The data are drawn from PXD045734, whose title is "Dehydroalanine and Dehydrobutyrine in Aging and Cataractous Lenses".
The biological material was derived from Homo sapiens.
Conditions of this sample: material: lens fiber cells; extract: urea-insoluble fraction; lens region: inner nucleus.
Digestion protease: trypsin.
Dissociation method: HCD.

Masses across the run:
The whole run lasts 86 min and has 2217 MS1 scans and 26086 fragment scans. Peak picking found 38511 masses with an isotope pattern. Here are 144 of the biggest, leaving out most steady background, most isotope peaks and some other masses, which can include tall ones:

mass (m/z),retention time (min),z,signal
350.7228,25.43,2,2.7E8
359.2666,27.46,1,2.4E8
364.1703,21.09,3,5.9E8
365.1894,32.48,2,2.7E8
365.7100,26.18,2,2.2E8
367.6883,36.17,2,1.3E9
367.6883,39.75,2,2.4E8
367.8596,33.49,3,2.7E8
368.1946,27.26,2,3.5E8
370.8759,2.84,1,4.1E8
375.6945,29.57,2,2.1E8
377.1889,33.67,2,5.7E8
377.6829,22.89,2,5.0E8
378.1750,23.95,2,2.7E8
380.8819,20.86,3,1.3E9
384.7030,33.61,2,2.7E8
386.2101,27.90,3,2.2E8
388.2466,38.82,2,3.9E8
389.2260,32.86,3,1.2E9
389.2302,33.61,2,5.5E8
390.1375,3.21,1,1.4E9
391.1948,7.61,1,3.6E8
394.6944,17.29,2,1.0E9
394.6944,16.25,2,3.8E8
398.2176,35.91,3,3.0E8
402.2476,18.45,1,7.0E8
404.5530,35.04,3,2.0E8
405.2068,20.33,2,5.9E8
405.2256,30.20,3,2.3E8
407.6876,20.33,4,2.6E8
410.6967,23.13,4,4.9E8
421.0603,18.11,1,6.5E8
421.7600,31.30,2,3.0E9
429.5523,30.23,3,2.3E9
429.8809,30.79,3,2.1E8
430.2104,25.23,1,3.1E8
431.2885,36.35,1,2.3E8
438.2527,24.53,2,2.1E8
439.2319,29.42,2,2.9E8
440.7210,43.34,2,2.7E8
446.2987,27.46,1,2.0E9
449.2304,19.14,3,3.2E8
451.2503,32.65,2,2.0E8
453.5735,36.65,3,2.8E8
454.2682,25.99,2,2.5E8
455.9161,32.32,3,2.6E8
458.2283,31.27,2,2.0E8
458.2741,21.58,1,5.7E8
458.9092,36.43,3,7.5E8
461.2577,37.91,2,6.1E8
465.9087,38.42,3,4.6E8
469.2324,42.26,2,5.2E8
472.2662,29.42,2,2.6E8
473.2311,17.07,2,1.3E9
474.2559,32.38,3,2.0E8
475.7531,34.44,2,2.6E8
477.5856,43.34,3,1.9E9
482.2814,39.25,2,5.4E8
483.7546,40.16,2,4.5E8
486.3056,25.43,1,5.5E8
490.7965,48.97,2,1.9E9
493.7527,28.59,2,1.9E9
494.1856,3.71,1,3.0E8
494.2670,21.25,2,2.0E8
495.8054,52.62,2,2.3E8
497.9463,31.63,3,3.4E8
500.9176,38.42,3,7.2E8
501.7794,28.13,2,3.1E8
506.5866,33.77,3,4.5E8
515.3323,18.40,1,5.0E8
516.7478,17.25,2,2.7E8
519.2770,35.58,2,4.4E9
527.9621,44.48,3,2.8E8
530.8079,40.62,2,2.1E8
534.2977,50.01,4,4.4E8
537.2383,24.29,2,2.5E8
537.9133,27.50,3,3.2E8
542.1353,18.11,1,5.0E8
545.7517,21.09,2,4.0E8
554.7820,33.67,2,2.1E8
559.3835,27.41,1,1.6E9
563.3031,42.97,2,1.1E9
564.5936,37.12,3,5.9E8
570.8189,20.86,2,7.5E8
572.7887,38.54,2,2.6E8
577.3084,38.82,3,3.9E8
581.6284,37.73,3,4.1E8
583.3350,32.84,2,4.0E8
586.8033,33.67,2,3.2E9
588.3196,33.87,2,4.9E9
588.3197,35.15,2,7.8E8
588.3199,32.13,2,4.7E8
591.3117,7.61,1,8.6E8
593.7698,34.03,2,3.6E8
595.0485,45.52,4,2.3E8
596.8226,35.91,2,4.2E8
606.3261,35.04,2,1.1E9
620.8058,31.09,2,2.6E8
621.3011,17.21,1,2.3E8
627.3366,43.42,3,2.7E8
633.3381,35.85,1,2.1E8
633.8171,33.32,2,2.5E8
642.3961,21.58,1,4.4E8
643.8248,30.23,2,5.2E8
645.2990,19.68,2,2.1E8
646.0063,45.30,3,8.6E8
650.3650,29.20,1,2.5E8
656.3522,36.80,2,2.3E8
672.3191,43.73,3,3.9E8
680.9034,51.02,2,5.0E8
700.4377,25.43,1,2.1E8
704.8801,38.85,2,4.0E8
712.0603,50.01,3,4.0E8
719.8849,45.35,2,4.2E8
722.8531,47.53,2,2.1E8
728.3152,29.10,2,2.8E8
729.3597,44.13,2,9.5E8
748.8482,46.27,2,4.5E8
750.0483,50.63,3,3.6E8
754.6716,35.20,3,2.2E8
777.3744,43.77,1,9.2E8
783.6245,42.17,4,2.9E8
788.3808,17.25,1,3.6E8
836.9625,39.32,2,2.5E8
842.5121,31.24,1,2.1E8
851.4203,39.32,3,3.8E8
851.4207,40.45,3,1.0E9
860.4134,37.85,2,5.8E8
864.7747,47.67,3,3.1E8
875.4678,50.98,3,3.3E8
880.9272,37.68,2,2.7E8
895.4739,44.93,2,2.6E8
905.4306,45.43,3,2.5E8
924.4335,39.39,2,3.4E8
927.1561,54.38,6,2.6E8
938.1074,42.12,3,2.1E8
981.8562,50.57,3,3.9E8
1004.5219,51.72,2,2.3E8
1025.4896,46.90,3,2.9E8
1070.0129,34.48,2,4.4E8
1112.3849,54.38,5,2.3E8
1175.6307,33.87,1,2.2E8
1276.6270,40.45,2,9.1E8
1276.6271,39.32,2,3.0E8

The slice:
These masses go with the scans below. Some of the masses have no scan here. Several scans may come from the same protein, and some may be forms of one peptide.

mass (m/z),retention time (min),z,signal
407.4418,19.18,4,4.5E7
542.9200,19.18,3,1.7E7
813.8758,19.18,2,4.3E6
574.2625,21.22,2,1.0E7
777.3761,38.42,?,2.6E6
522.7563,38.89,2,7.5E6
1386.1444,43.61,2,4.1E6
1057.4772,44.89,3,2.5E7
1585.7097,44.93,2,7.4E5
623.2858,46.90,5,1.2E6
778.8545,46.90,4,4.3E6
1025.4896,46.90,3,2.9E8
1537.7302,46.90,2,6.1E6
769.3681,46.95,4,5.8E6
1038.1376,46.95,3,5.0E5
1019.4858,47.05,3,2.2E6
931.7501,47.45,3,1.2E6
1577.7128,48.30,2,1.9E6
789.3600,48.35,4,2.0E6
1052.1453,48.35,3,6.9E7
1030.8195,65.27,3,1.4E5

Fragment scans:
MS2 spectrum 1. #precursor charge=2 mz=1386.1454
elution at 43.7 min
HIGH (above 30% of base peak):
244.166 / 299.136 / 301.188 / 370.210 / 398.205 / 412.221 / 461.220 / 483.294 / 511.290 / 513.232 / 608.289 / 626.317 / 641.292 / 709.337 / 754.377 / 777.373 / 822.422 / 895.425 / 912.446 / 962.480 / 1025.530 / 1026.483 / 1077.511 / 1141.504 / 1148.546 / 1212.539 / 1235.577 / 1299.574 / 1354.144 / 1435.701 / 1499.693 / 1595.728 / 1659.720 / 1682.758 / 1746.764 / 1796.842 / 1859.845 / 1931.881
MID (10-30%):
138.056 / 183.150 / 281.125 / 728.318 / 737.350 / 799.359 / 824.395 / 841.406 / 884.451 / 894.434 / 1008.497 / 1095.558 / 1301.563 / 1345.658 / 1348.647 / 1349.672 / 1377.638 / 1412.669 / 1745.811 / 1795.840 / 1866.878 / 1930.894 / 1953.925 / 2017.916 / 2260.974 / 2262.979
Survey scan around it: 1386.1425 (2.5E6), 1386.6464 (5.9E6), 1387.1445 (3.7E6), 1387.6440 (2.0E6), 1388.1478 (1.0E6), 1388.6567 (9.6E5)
Possible sequences: {"LPSNVDQSALSC[Carbamidomethyl]SLSADGM[Oxidation]LTFC[Carbamidomethyl]GPK": 0.99}
Protein: Alpha-crystallin A chain (CRYAA, P02489)
Annotation:
183.15 a2
244.17 y2
281.13 internal-PSN-H2O
299.14 internal-PSN
301.19 y3
398.21 internal-PSNV
412.22 b4
461.22 y4
483.29 a5
511.29 b5
513.23 internal-PSNVD
608.29 y5
626.32 b6
641.29 internal-PSNVDQ
709.34 y6
737.35 b7-NH3
754.38 b7
822.42 y7
841.41 b8
884.45 a9
894.43 b9-H2O
895.43 b9-NH3
912.45 b9
962.48 y9-CH4SO
1008.50 b10-NH3
1025.53 b10
1026.48 y9
1077.51 y10-CH4SO
1141.50 y10
1148.55 y11-CH4SO
1212.54 y11
1235.58 y12-CH4SO
1299.57 y12
1354.14 prec-CH4SO²⁺
1377.64 prec-NH3²⁺
1412.67 y13
1435.70 y14-CH4SO
1499.69 y14
1595.73 y15-CH4SO
1659.72 y15
1682.76 y16-CH4SO
1745.81 b17
1746.76 y16
1795.84 y17-CH4SO
1796.84 y17-CH4SO M+1
1859.85 y17
1866.88 y18-CH4SO
1930.89 y18
1931.88 y18 M+1
1953.93 y19-CH4SO
2017.92 y19

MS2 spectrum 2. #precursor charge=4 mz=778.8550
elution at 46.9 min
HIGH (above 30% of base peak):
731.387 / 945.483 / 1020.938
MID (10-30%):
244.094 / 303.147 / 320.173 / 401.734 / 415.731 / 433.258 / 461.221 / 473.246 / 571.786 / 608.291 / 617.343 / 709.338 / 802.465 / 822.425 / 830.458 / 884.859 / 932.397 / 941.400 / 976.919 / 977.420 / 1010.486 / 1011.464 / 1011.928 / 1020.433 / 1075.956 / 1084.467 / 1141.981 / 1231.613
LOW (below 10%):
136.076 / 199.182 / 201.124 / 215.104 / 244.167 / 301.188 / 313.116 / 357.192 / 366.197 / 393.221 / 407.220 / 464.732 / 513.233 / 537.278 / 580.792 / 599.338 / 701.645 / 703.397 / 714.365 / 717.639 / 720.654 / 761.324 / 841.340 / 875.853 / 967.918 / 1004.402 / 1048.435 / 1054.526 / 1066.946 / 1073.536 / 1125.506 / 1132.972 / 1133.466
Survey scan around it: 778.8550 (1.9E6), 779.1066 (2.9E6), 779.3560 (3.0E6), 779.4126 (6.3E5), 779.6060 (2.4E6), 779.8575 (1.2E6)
Against scan 1, the neutral mass is about 341.11 Da heavier. Shared peaks include scan 1's y2, y3, y4, y5, y6 and y7.
Possible sequences: {"YRLPSNVDQSALSC[Carbamidomethyl]SLSADGMLTFC[Carbamidomethyl]GPK plus a calcium ion in place of two protons (+37.947 Da), site not determined": 0.90}
Protein: Alpha-crystallin A chain (CRYAA, P02489)
Annotation:
136.08 imm. Y
201.12 internal-LS
215.10 internal-VD
244.09 internal-DQ
244.17 y2
301.19 y3
303.15 b2-NH3
320.17 b2
357.19 b6-H2O²⁺
366.20 b6²⁺
407.22 b7-NH3²⁺
415.73 b7²⁺
433.26 b3
461.22 y4
464.73 b8-NH3²⁺
473.25 b8²⁺
513.23 internal-PSNVD
537.28 b9²⁺
571.79 b10-H2O²⁺
580.79 b10²⁺
599.34 b5-H2O
608.29 y5
617.34 b5
703.40 a6
709.34 y6
714.37 b6-NH3
731.39 b6
761.32 y14²⁺
802.47 a7
822.43 y7
830.46 b7
841.34 y15²⁺
875.85 y16-H2O²⁺
884.86 y16²⁺
932.40 y17-H2O²⁺
941.40 y17²⁺
945.48 b8
967.92 y18-H2O²⁺
976.92 y18²⁺
977.42 y18²⁺ M+1
1010.49 y9
1011.93 y19-NH3²⁺
1020.43 y19²⁺
1020.94 y19²⁺ M+1
1073.54 b9
1075.96 y20-NH3²⁺
1084.47 y20²⁺
1132.97 y21-H2O²⁺
1133.47 y21-NH3²⁺
1141.98 y21²⁺
1231.61 b11

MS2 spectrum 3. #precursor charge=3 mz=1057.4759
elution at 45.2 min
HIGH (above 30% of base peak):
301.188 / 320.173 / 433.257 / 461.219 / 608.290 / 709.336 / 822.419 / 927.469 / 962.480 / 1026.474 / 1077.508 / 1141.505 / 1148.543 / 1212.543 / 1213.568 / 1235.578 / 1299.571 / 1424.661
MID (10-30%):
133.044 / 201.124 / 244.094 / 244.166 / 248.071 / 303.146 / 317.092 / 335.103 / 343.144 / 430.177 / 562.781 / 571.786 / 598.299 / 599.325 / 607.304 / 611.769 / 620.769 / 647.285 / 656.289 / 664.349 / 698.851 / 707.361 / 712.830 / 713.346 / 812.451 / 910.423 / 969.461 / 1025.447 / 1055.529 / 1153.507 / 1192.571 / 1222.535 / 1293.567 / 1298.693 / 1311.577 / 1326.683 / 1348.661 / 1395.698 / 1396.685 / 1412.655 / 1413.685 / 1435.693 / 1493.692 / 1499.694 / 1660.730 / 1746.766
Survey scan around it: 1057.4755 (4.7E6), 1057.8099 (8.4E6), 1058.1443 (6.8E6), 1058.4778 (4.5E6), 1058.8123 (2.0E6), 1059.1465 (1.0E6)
Against scan 1, the neutral mass is about 399.13 Da heavier. Shared peaks include that scan's y7, y9, y10, y11, y12, y13, y14 and y16. Shifted by that mass: scan 1's b5 to 910.42 (b7 here), b6 to 1025.45 (b8 here), b7 to 1153.51 (b9 here), b9 to 1311.58 (b11 here), b10 to 1424.66 (b12 here).
Possible sequences: {"YRLPS[Phospho]NVDQSALSC[Carbamidomethyl]SLSADGM[Oxidation]LTFC[Carbamidomethyl]GPK": 0.98}
Protein: Alpha-crystallin A chain (CRYAA, P02489)
Annotation:
133.04 imm. C(cam)
201.12 internal-LS
244.09 internal-DQ
244.17 y2
248.07 internal-SC[Carbamidomethyl]
301.19 y3
303.15 b2-NH3
317.09 internal-SC[Carbamidomethyl]S-H2O
320.17 b2
335.10 internal-SC[Carbamidomethyl]S
433.26 b3
461.22 y4
571.79 b10-H3PO4²⁺
607.30 b11-H3PO4²⁺
608.29 y5
611.77 b10-H2O²⁺
620.77 b10²⁺
647.29 b11-H2O²⁺
656.29 b11²⁺
707.36 b13-H3PO4²⁺
709.34 y6
712.83 b12²⁺
812.45 b7-H3PO4
822.42 y7
910.42 b7
927.47 b8-H3PO4
962.48 y9-CH4SO
969.46 y8
1025.45 b8
1026.47 y9
1055.53 b9-H3PO4
1077.51 y10-CH4SO
1141.51 y10
1148.54 y11-CH4SO
1153.51 b9
1212.54 y11
1222.54 b10-H2O
1235.58 y12-CH4SO
1293.57 b11-H2O
1299.57 y12
1311.58 b11
1326.68 b12-H3PO4
1348.66 y13-CH4SO
1412.66 y13
1424.66 b12
1435.69 y14-CH4SO
1493.69 b13-H2O
1499.69 y14
1746.77 y16

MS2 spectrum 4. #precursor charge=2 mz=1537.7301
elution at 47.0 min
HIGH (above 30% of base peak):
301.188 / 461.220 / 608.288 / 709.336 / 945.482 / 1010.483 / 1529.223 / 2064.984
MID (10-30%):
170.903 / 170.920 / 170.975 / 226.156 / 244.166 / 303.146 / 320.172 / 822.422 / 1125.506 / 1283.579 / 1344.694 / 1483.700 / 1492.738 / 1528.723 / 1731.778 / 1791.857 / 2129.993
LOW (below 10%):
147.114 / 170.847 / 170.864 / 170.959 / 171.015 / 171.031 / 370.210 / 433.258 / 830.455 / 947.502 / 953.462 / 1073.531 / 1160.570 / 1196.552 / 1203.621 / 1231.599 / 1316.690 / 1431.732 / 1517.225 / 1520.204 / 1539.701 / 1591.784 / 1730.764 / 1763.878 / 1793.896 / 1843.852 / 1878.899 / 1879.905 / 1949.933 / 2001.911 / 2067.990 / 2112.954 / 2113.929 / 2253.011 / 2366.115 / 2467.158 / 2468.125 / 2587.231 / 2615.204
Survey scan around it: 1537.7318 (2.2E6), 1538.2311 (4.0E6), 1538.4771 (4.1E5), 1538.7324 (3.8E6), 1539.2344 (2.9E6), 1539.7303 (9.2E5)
Against scan 2, the neutral mass is about 37.95 Da lighter. The peaks in common include that scan's b11, y2, y3, y4, y5, y6, y7 and y9.
Possible sequences: {"YRLPSNVDQSALSC[Carbamidomethyl]SLSADGMLTFC[Carbamidomethyl]GPK": 0.99}
Protein: Alpha-crystallin A chain (CRYAA, P02489)
Annotation:
147.11 y1
226.16 y2-H2O
244.17 y2
301.19 y3
303.15 b2-NH3
320.17 b2
433.26 b3
461.22 y4
608.29 y5
709.34 y6
822.42 y7
830.46 b7
945.48 b8
953.46 y8
1010.48 y9
1073.53 b9
1125.51 y10
1160.57 b10
1196.55 y11
1203.62 a11
1231.60 b11
1283.58 y12
1344.69 b12
1431.73 b13
1483.70 y14
1528.72 prec-H2O²⁺
1529.22 prec-NH3²⁺
1730.76 y16
1731.78 y16 M+1
1763.88 a16
1791.86 b16
1843.85 y17
1878.90 b17
1879.91 b17 M+1
1949.93 b18
2001.91 y19
2064.98 b19
2112.95 y20-NH3
2129.99 y20
2253.01 b21
2366.12 b22
2467.16 b23

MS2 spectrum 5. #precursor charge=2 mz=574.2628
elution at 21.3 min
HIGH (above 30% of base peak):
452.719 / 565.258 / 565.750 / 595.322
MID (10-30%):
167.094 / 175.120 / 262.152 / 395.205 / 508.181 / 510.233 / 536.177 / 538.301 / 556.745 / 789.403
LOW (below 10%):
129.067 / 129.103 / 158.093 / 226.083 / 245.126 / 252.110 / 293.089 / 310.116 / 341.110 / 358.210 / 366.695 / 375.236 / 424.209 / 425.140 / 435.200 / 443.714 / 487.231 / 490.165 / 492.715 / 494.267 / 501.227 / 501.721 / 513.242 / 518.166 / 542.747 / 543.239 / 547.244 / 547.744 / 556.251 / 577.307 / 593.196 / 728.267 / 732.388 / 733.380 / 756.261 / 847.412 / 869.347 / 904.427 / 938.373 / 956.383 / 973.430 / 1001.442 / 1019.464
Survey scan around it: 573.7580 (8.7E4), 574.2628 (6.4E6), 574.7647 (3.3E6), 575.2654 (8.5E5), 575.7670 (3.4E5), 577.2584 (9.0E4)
Possible sequences: {"QDDH[Carbamidomethyl]GYISR": 0.75}
Protein: Alpha-crystallin A chain (CRYAA, P02489), if the peptide is right
Annotation:
158.09 y1-NH3
175.12 y1
226.08 b2-H2O
245.13 y2-NH3
252.11 internal-H[Carbamidomethyl]G
262.15 y2
310.12 internal-DH[Carbamidomethyl]
341.11 b3-H2O
358.21 y3-NH3
375.24 y3
395.21 y6²⁺
425.14 internal-DDH[Carbamidomethyl]
443.71 y7-H2O²⁺
452.72 y7²⁺
501.23 y8-H2O²⁺
501.72 y8-NH3²⁺
510.23 y8²⁺
536.18 b4-NH3
538.30 y4
565.26 prec-H2O²⁺
565.75 prec-NH3²⁺
577.31 y5-H2O
593.20 b5-NH3
595.32 y5
756.26 b6-NH3
789.40 y6
869.35 b7-NH3
904.43 y7
956.38 b8-NH3
1001.44 y8-H2O
1019.46 y8

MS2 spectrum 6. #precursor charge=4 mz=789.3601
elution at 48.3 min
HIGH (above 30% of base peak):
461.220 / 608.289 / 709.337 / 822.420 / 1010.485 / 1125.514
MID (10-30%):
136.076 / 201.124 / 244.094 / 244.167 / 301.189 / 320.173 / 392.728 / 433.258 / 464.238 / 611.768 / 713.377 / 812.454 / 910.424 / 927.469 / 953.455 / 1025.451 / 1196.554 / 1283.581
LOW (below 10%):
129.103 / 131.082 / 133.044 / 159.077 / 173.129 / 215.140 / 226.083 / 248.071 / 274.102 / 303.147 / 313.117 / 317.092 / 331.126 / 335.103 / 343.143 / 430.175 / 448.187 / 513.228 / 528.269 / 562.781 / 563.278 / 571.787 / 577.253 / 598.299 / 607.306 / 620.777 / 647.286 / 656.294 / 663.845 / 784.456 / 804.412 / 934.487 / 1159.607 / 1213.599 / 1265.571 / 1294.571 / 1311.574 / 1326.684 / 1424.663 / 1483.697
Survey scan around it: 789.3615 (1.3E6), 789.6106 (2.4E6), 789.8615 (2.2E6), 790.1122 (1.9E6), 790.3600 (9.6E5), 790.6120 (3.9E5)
Relative to scan 3, this peptide measures about 15.99 Da lighter. The peaks in common include scan 3's b11²⁺, b12, y2, y3, y4, y5, y6 and y7. Shifted by that mass: scan 3's y8 to 953.46, y9 to 1010.49, y10 to 1125.51, y11 to 1196.55, y12 to 1283.58.
Possible sequences: {"YRLPS[Phospho]NVDQSALSC[Carbamidomethyl]SLSADGMLTFC[Carbamidomethyl]GPK": 0.98}
Protein: Alpha-crystallin A chain (CRYAA, P02489)
Annotation:
129.10 y1-H2O
131.08 internal-SA-CO
133.04 imm. C(cam)
136.08 imm. Y
159.08 internal-SA
173.13 internal-LS-CO
201.12 internal-LS
215.14 internal-LT
244.09 internal-DQ
244.17 y2
248.07 internal-SC[Carbamidomethyl]
274.10 internal-SAD
301.19 y3
303.15 b2-NH3
313.12 internal-DQS-H2O
317.09 internal-SC[Carbamidomethyl]S-H2O
320.17 b2
331.13 internal-DQS
335.10 internal-SC[Carbamidomethyl]S
433.26 b3
448.19 internal-LSC[Carbamidomethyl]S
461.22 y4
464.24 b8-H3PO4²⁺
513.23 b8²⁺
528.27 b9-H3PO4²⁺
571.79 b10-H3PO4²⁺
577.25 b9²⁺
607.31 b11-H3PO4²⁺
608.29 y5
611.77 b10-H2O²⁺
620.78 b10²⁺
647.29 b11-H2O²⁺
656.29 b11²⁺
663.85 b12-H3PO4²⁺
709.34 y6
713.38 b6-H3PO4
804.41 y7-H2O
822.42 y7
910.42 b7
927.47 b8-H3PO4
953.46 y8
1010.49 y9
1025.45 b8
1125.51 y10
1196.55 y11
1213.60 b11-H3PO4
1265.57 y12-H2O
1283.58 y12
1311.57 b11
1326.68 b12-H3PO4
1424.66 b12
1483.70 y14

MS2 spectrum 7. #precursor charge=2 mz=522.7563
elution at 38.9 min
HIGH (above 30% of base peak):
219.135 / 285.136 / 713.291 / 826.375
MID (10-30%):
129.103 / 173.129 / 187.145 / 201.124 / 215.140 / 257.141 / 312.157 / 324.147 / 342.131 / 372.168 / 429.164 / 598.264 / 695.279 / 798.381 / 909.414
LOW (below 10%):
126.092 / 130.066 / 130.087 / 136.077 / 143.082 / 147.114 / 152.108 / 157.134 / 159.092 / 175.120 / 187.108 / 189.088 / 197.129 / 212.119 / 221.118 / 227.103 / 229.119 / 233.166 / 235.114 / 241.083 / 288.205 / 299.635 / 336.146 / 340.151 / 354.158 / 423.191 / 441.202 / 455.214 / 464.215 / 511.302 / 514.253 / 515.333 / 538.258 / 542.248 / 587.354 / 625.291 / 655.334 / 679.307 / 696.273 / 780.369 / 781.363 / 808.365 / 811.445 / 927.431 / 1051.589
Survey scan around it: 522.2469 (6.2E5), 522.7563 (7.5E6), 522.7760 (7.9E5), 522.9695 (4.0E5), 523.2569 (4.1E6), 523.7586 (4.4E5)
Possible sequences: {"HFSPEDLTV": 0.99}
Protein: Alpha-crystallin A chain (CRYAA, P02489)
Annotation:
187.15 internal-LT-CO
197.13 internal-LT-H2O
201.12 y2-H2O
215.14 internal-LT
219.14 y2
227.10 internal-PE
229.12 internal-DL
235.11 b4²⁺
257.14 a2
285.14 b2
299.64 b5²⁺
342.13 internal-PED
354.16 b3-H2O
372.17 b3
429.16 internal-SPED
455.21 b8-H2O²⁺
464.22 b8²⁺
598.26 b5
655.33 y6-H2O
695.28 b6-H2O
713.29 b6
798.38 a7
808.37 b7-H2O
826.38 b7
909.41 b8-H2O
927.43 b8

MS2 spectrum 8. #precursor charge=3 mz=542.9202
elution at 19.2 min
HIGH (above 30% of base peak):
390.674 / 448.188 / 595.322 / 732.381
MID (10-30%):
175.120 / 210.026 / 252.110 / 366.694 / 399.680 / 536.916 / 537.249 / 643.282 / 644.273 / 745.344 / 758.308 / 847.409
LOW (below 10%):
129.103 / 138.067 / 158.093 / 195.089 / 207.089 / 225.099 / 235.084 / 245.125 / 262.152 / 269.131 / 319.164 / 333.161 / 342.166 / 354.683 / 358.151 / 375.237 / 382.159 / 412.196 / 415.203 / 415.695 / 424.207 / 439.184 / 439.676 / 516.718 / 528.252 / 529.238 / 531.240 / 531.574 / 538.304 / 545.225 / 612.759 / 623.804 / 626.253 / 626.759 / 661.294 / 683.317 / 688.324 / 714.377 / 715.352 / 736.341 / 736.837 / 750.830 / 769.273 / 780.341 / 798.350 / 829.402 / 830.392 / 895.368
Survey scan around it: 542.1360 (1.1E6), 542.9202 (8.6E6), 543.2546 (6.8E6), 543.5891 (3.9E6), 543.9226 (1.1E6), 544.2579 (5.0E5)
Possible sequences: {"HNERQDDHGYISR": 0.99}
Protein: Alpha-crystallin A chain (CRYAA, P02489)
Annotation:
158.09 y1-NH3
175.12 y1
195.09 internal-HG
235.08 b2-NH3
245.13 y2-NH3
252.11 b2
262.15 y2
269.13 b4²⁺
333.16 b5²⁺
358.15 internal-HGY
366.69 y6²⁺
375.24 y3
382.16 b6-NH3²⁺
390.67 b6²⁺
415.20 y7-H2O²⁺
415.70 y7-NH3²⁺
424.21 y7²⁺
439.18 b7-H2O²⁺
439.68 b7-NH3²⁺
448.19 b7²⁺
516.72 b8²⁺
528.25 internal-NERQ
529.24 internal-ERQD
536.92 prec-H2O³⁺
537.25 prec-H2O³⁺ M+1
538.30 y4
545.23 b9²⁺
595.32 y5
623.80 y10²⁺
626.76 b10²⁺
688.32 y11²⁺
714.38 y6-H2O
715.35 y6-NH3
732.38 y6
736.34 y12-H2O²⁺
736.84 y12-NH3²⁺
745.34 y12²⁺
780.34 b6
829.40 y7-H2O
847.41 y7
895.37 b7

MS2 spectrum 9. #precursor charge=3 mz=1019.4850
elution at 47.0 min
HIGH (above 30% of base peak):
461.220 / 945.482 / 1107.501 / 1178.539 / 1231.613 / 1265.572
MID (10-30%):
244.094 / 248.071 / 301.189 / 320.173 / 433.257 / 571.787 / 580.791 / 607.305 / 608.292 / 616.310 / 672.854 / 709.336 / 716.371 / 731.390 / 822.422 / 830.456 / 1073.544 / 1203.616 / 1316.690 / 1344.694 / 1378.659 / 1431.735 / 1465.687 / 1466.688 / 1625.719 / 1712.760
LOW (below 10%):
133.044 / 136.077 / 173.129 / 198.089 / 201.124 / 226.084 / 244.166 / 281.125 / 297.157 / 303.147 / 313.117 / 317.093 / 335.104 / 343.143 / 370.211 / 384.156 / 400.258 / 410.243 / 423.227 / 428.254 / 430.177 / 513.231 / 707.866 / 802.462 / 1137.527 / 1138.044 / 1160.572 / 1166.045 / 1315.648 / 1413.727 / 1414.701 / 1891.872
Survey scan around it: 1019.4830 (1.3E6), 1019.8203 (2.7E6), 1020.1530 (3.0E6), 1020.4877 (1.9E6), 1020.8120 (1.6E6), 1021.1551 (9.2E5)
Against scan 4, the neutral mass is about 18.01 Da lighter. Shared peaks include that scan's b12, b13, y2, y3, y4, y5, y6 and y7. Shifted by that mass: that scan's y10 to 1107.50, y11 to 1178.54, y12 to 1265.57, y14 to 1465.69, y16 to 1712.76.
Possible sequences: {"YRLPSNVDQSALSC[Carbamidomethyl]SLSAD[Dehydrated]GMLTFC[Carbamidomethyl]GPK": 0.85}
Protein: Alpha-crystallin A chain (CRYAA, P02489)
Annotation:
133.04 imm. C(cam)
136.08 imm. Y
173.13 internal-LS-CO
201.12 internal-LS
226.08 internal-AD[Dehydrated]G
244.09 internal-DQ
244.17 y2
248.07 internal-SC[Carbamidomethyl]
301.19 y3
303.15 b2-NH3
313.12 internal-SAD[Dehydrated]G
317.09 internal-SC[Carbamidomethyl]S-H2O
320.17 b2
335.10 internal-SC[Carbamidomethyl]S
433.26 b3
461.22 y4
513.23 internal-PSNVD
571.79 b10-H2O²⁺
580.79 b10²⁺
607.31 b11-H2O²⁺
608.29 y5
616.31 b11²⁺
672.85 b12²⁺
709.34 y6
716.37 b13²⁺
731.39 b6
802.46 a7
822.42 y7
830.46 b7
945.48 b8
1073.54 b9
1107.50 y10
1160.57 b10
1166.05 b22-NH3²⁺
1178.54 y11
1203.62 a11
1231.61 b11
1265.57 y12
1344.69 b12
1378.66 y13
1413.73 b13-H2O
1414.70 b13-NH3
1431.74 b13
1465.69 y14
1466.69 y14 M+1
1625.72 y15
1712.76 y16

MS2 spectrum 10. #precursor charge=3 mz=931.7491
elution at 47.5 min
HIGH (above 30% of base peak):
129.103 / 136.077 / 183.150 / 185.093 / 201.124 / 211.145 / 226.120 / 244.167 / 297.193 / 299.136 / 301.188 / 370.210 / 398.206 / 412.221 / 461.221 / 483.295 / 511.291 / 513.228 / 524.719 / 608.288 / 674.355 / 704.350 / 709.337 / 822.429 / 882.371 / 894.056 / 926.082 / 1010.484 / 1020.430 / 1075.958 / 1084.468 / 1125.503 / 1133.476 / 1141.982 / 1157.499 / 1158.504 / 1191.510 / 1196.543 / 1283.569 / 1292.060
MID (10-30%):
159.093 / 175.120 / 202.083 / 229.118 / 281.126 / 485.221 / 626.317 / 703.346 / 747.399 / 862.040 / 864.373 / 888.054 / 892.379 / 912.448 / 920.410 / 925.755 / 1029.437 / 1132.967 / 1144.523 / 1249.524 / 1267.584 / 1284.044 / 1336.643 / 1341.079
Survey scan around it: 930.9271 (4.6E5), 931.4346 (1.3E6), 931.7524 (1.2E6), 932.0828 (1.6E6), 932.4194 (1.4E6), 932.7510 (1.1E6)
Possible sequences: no confident match

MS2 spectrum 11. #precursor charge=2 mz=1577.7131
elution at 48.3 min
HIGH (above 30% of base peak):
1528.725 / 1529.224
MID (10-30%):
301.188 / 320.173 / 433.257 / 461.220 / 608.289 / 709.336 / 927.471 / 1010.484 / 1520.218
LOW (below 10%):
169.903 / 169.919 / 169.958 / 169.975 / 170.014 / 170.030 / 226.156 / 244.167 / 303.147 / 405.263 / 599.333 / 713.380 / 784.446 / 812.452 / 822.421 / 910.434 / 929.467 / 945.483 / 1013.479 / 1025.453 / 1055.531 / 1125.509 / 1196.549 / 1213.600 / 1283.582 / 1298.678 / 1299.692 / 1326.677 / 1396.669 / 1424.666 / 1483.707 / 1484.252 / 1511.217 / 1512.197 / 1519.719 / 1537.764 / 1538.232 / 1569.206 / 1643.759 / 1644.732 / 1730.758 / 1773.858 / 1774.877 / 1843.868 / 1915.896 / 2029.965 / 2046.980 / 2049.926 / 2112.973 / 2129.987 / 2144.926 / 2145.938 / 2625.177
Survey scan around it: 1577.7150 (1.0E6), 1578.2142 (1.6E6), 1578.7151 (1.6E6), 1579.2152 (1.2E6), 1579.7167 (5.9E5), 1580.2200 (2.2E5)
The same neutral mass as scan 6, in a different charge state and at about the same time. Shared peaks include scan 6's y5, y6, y7, y9, y10, y11, y12 and y14.
Possible sequences: {"YRLPS[Phospho]NVDQSALSC[Carbamidomethyl]SLSADGMLTFC[Carbamidomethyl]GPK": 0.98}
Protein: Alpha-crystallin A chain (CRYAA, P02489)
Annotation:
226.16 y2-H2O
244.17 y2
301.19 y3
303.15 b2-NH3
320.17 b2
405.26 a3
433.26 b3
461.22 y4
599.33 b5-H3PO4
608.29 y5
709.34 y6
713.38 b6-H3PO4
812.45 b7-H3PO4
822.42 y7
927.47 b8-H3PO4
1010.48 y9
1025.45 b8
1055.53 b9-H3PO4
1125.51 y10
1196.55 y11
1213.60 b11-H3PO4
1283.58 y12
1326.68 b12-H3PO4
1396.67 y13
1424.67 b12
1483.71 y14
1528.73 prec-H3PO4²⁺
1529.22 prec-H3PO4²⁺ M+1
1569.21 prec-NH3²⁺
1730.76 y16
1773.86 b16-H3PO4
1843.87 y17
2046.98 b19-H3PO4
2112.97 y20-NH3
2129.99 y20
2144.93 b19
2145.94 b19 M+1

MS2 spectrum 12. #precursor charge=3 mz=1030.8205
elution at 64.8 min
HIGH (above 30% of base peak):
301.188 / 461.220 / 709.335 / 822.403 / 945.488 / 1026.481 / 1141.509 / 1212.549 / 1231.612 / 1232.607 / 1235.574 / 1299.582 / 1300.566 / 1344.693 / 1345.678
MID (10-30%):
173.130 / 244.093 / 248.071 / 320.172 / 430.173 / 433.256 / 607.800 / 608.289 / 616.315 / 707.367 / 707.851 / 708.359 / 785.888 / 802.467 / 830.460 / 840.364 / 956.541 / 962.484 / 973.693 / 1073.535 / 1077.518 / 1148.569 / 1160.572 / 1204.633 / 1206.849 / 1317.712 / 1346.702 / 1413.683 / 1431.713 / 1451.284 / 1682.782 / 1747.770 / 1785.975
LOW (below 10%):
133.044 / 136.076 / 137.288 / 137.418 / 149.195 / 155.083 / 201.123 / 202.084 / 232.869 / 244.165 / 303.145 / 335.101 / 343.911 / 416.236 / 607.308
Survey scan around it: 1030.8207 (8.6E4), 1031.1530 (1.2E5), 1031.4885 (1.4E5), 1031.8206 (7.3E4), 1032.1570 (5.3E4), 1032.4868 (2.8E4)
Relative to scan 4, the neutral mass is about 15.99 Da heavier. Recurring here: scan 4's b11, b12, b13, y2, y3, y4, y5 and y6. Shifted by that mass: that scan's y9 to 1026.48, y10 to 1141.51, y11 to 1212.55, y12 to 1299.58.
Possible sequences: {"YRLPSNVDQSALSC[Carbamidomethyl]SLSADGM[Oxidation]LTFC[Carbamidomethyl]GPK": 0.99}
Protein: Alpha-crystallin A chain (CRYAA, P02489)
Annotation:
133.04 imm. C(cam)
136.08 imm. Y
155.08 internal-GP
173.13 internal-LS-CO
201.12 internal-LS
202.08 internal-SN
244.09 internal-DQ
244.17 y2
248.07 internal-SC[Carbamidomethyl]
301.19 y3
303.15 b2-NH3
320.17 b2
335.10 internal-SC[Carbamidomethyl]S
416.24 b3-NH3
433.26 b3
461.22 y4
607.31 b11-H2O²⁺
607.80 b11-NH3²⁺
608.29 y5
616.32 b11²⁺
707.37 b13-H2O²⁺
707.85 b13-NH3²⁺
708.36 b13-NH3²⁺ M+1
709.34 y6
830.46 b7
945.49 b8
962.48 y9-CH4SO
1026.48 y9
1073.54 b9
1141.51 y10
1160.57 b10
1212.55 y11
1231.61 b11
1232.61 b11 M+1
1235.57 y12-CH4SO
1299.58 y12
1344.69 b12
1431.71 b13

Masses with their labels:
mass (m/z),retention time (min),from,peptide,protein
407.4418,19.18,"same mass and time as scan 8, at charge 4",HNERQDDHGYISR,CRYAA
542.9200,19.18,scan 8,HNERQDDHGYISR,CRYAA
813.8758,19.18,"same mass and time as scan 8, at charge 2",HNERQDDHGYISR,CRYAA
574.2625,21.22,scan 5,QDDH[Carbamidomethyl]GYISR (uncertain),"CRYAA, if the peptide is right"
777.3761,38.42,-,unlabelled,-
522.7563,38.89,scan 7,HFSPEDLTV,CRYAA
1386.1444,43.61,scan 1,LPSNVDQSALSC[Carbamidomethyl]SLSADGM[Oxidation]LTFC[Carbamidomethyl]GPK,CRYAA
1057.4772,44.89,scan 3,YRLPS[Phospho]NVDQSALSC[Carbamidomethyl]SLSADGM[Oxidation]LTFC[Carbamidomethyl]GPK,CRYAA
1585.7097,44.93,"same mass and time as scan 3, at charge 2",YRLPS[Phospho]NVDQSALSC[Carbamidomethyl]SLSADGM[Oxidation]LTFC[Carbamidomethyl]GPK,CRYAA
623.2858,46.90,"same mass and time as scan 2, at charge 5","YRLPSNVDQSALSC[Carbamidomethyl]SLSADGMLTFC[Carbamidomethyl]GPK plus a calcium ion in place of two protons (+37.947 Da), site not determined",CRYAA
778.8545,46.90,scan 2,"YRLPSNVDQSALSC[Carbamidomethyl]SLSADGMLTFC[Carbamidomethyl]GPK, carrying a calcium ion in place of two protons (+37.947 Da) at an undetermined site",CRYAA
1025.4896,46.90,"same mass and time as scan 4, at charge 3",YRLPSNVDQSALSC[Carbamidomethyl]SLSADGMLTFC[Carbamidomethyl]GPK,CRYAA
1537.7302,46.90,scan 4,YRLPSNVDQSALSC[Carbamidomethyl]SLSADGMLTFC[Carbamidomethyl]GPK,CRYAA
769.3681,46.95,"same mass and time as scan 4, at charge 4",YRLPSNVDQSALSC[Carbamidomethyl]SLSADGMLTFC[Carbamidomethyl]GPK,CRYAA
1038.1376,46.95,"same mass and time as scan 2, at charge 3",YRLPSNVDQSALSC[Carbamidomethyl]SLSADGMLTFC[Carbamidomethyl]GPK with a calcium ion in place of two protons (+37.947 Da); the site is not settled,CRYAA
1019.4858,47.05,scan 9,YRLPSNVDQSALSC[Carbamidomethyl]SLSAD[Dehydrated]GMLTFC[Carbamidomethyl]GPK,CRYAA
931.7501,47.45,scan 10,unlabelled,-
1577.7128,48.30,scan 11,YRLPS[Phospho]NVDQSALSC[Carbamidomethyl]SLSADGMLTFC[Carbamidomethyl]GPK,CRYAA
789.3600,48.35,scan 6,YRLPS[Phospho]NVDQSALSC[Carbamidomethyl]SLSADGMLTFC[Carbamidomethyl]GPK,CRYAA
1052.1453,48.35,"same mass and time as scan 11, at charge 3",YRLPS[Phospho]NVDQSALSC[Carbamidomethyl]SLSADGMLTFC[Carbamidomethyl]GPK,CRYAA
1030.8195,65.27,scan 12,YRLPSNVDQSALSC[Carbamidomethyl]SLSADGM[Oxidation]LTFC[Carbamidomethyl]GPK,CRYAA

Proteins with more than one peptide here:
- Scans 1, 2, 3, 4, 6, 7, 8, 9, 11 and 12: 4 peptides of Alpha-crystallin A chain (CRYAA, P02489). These scans cover residues 79-87, 100-112 and 118-145 of its 173 residues. Scan 5 may belong here too.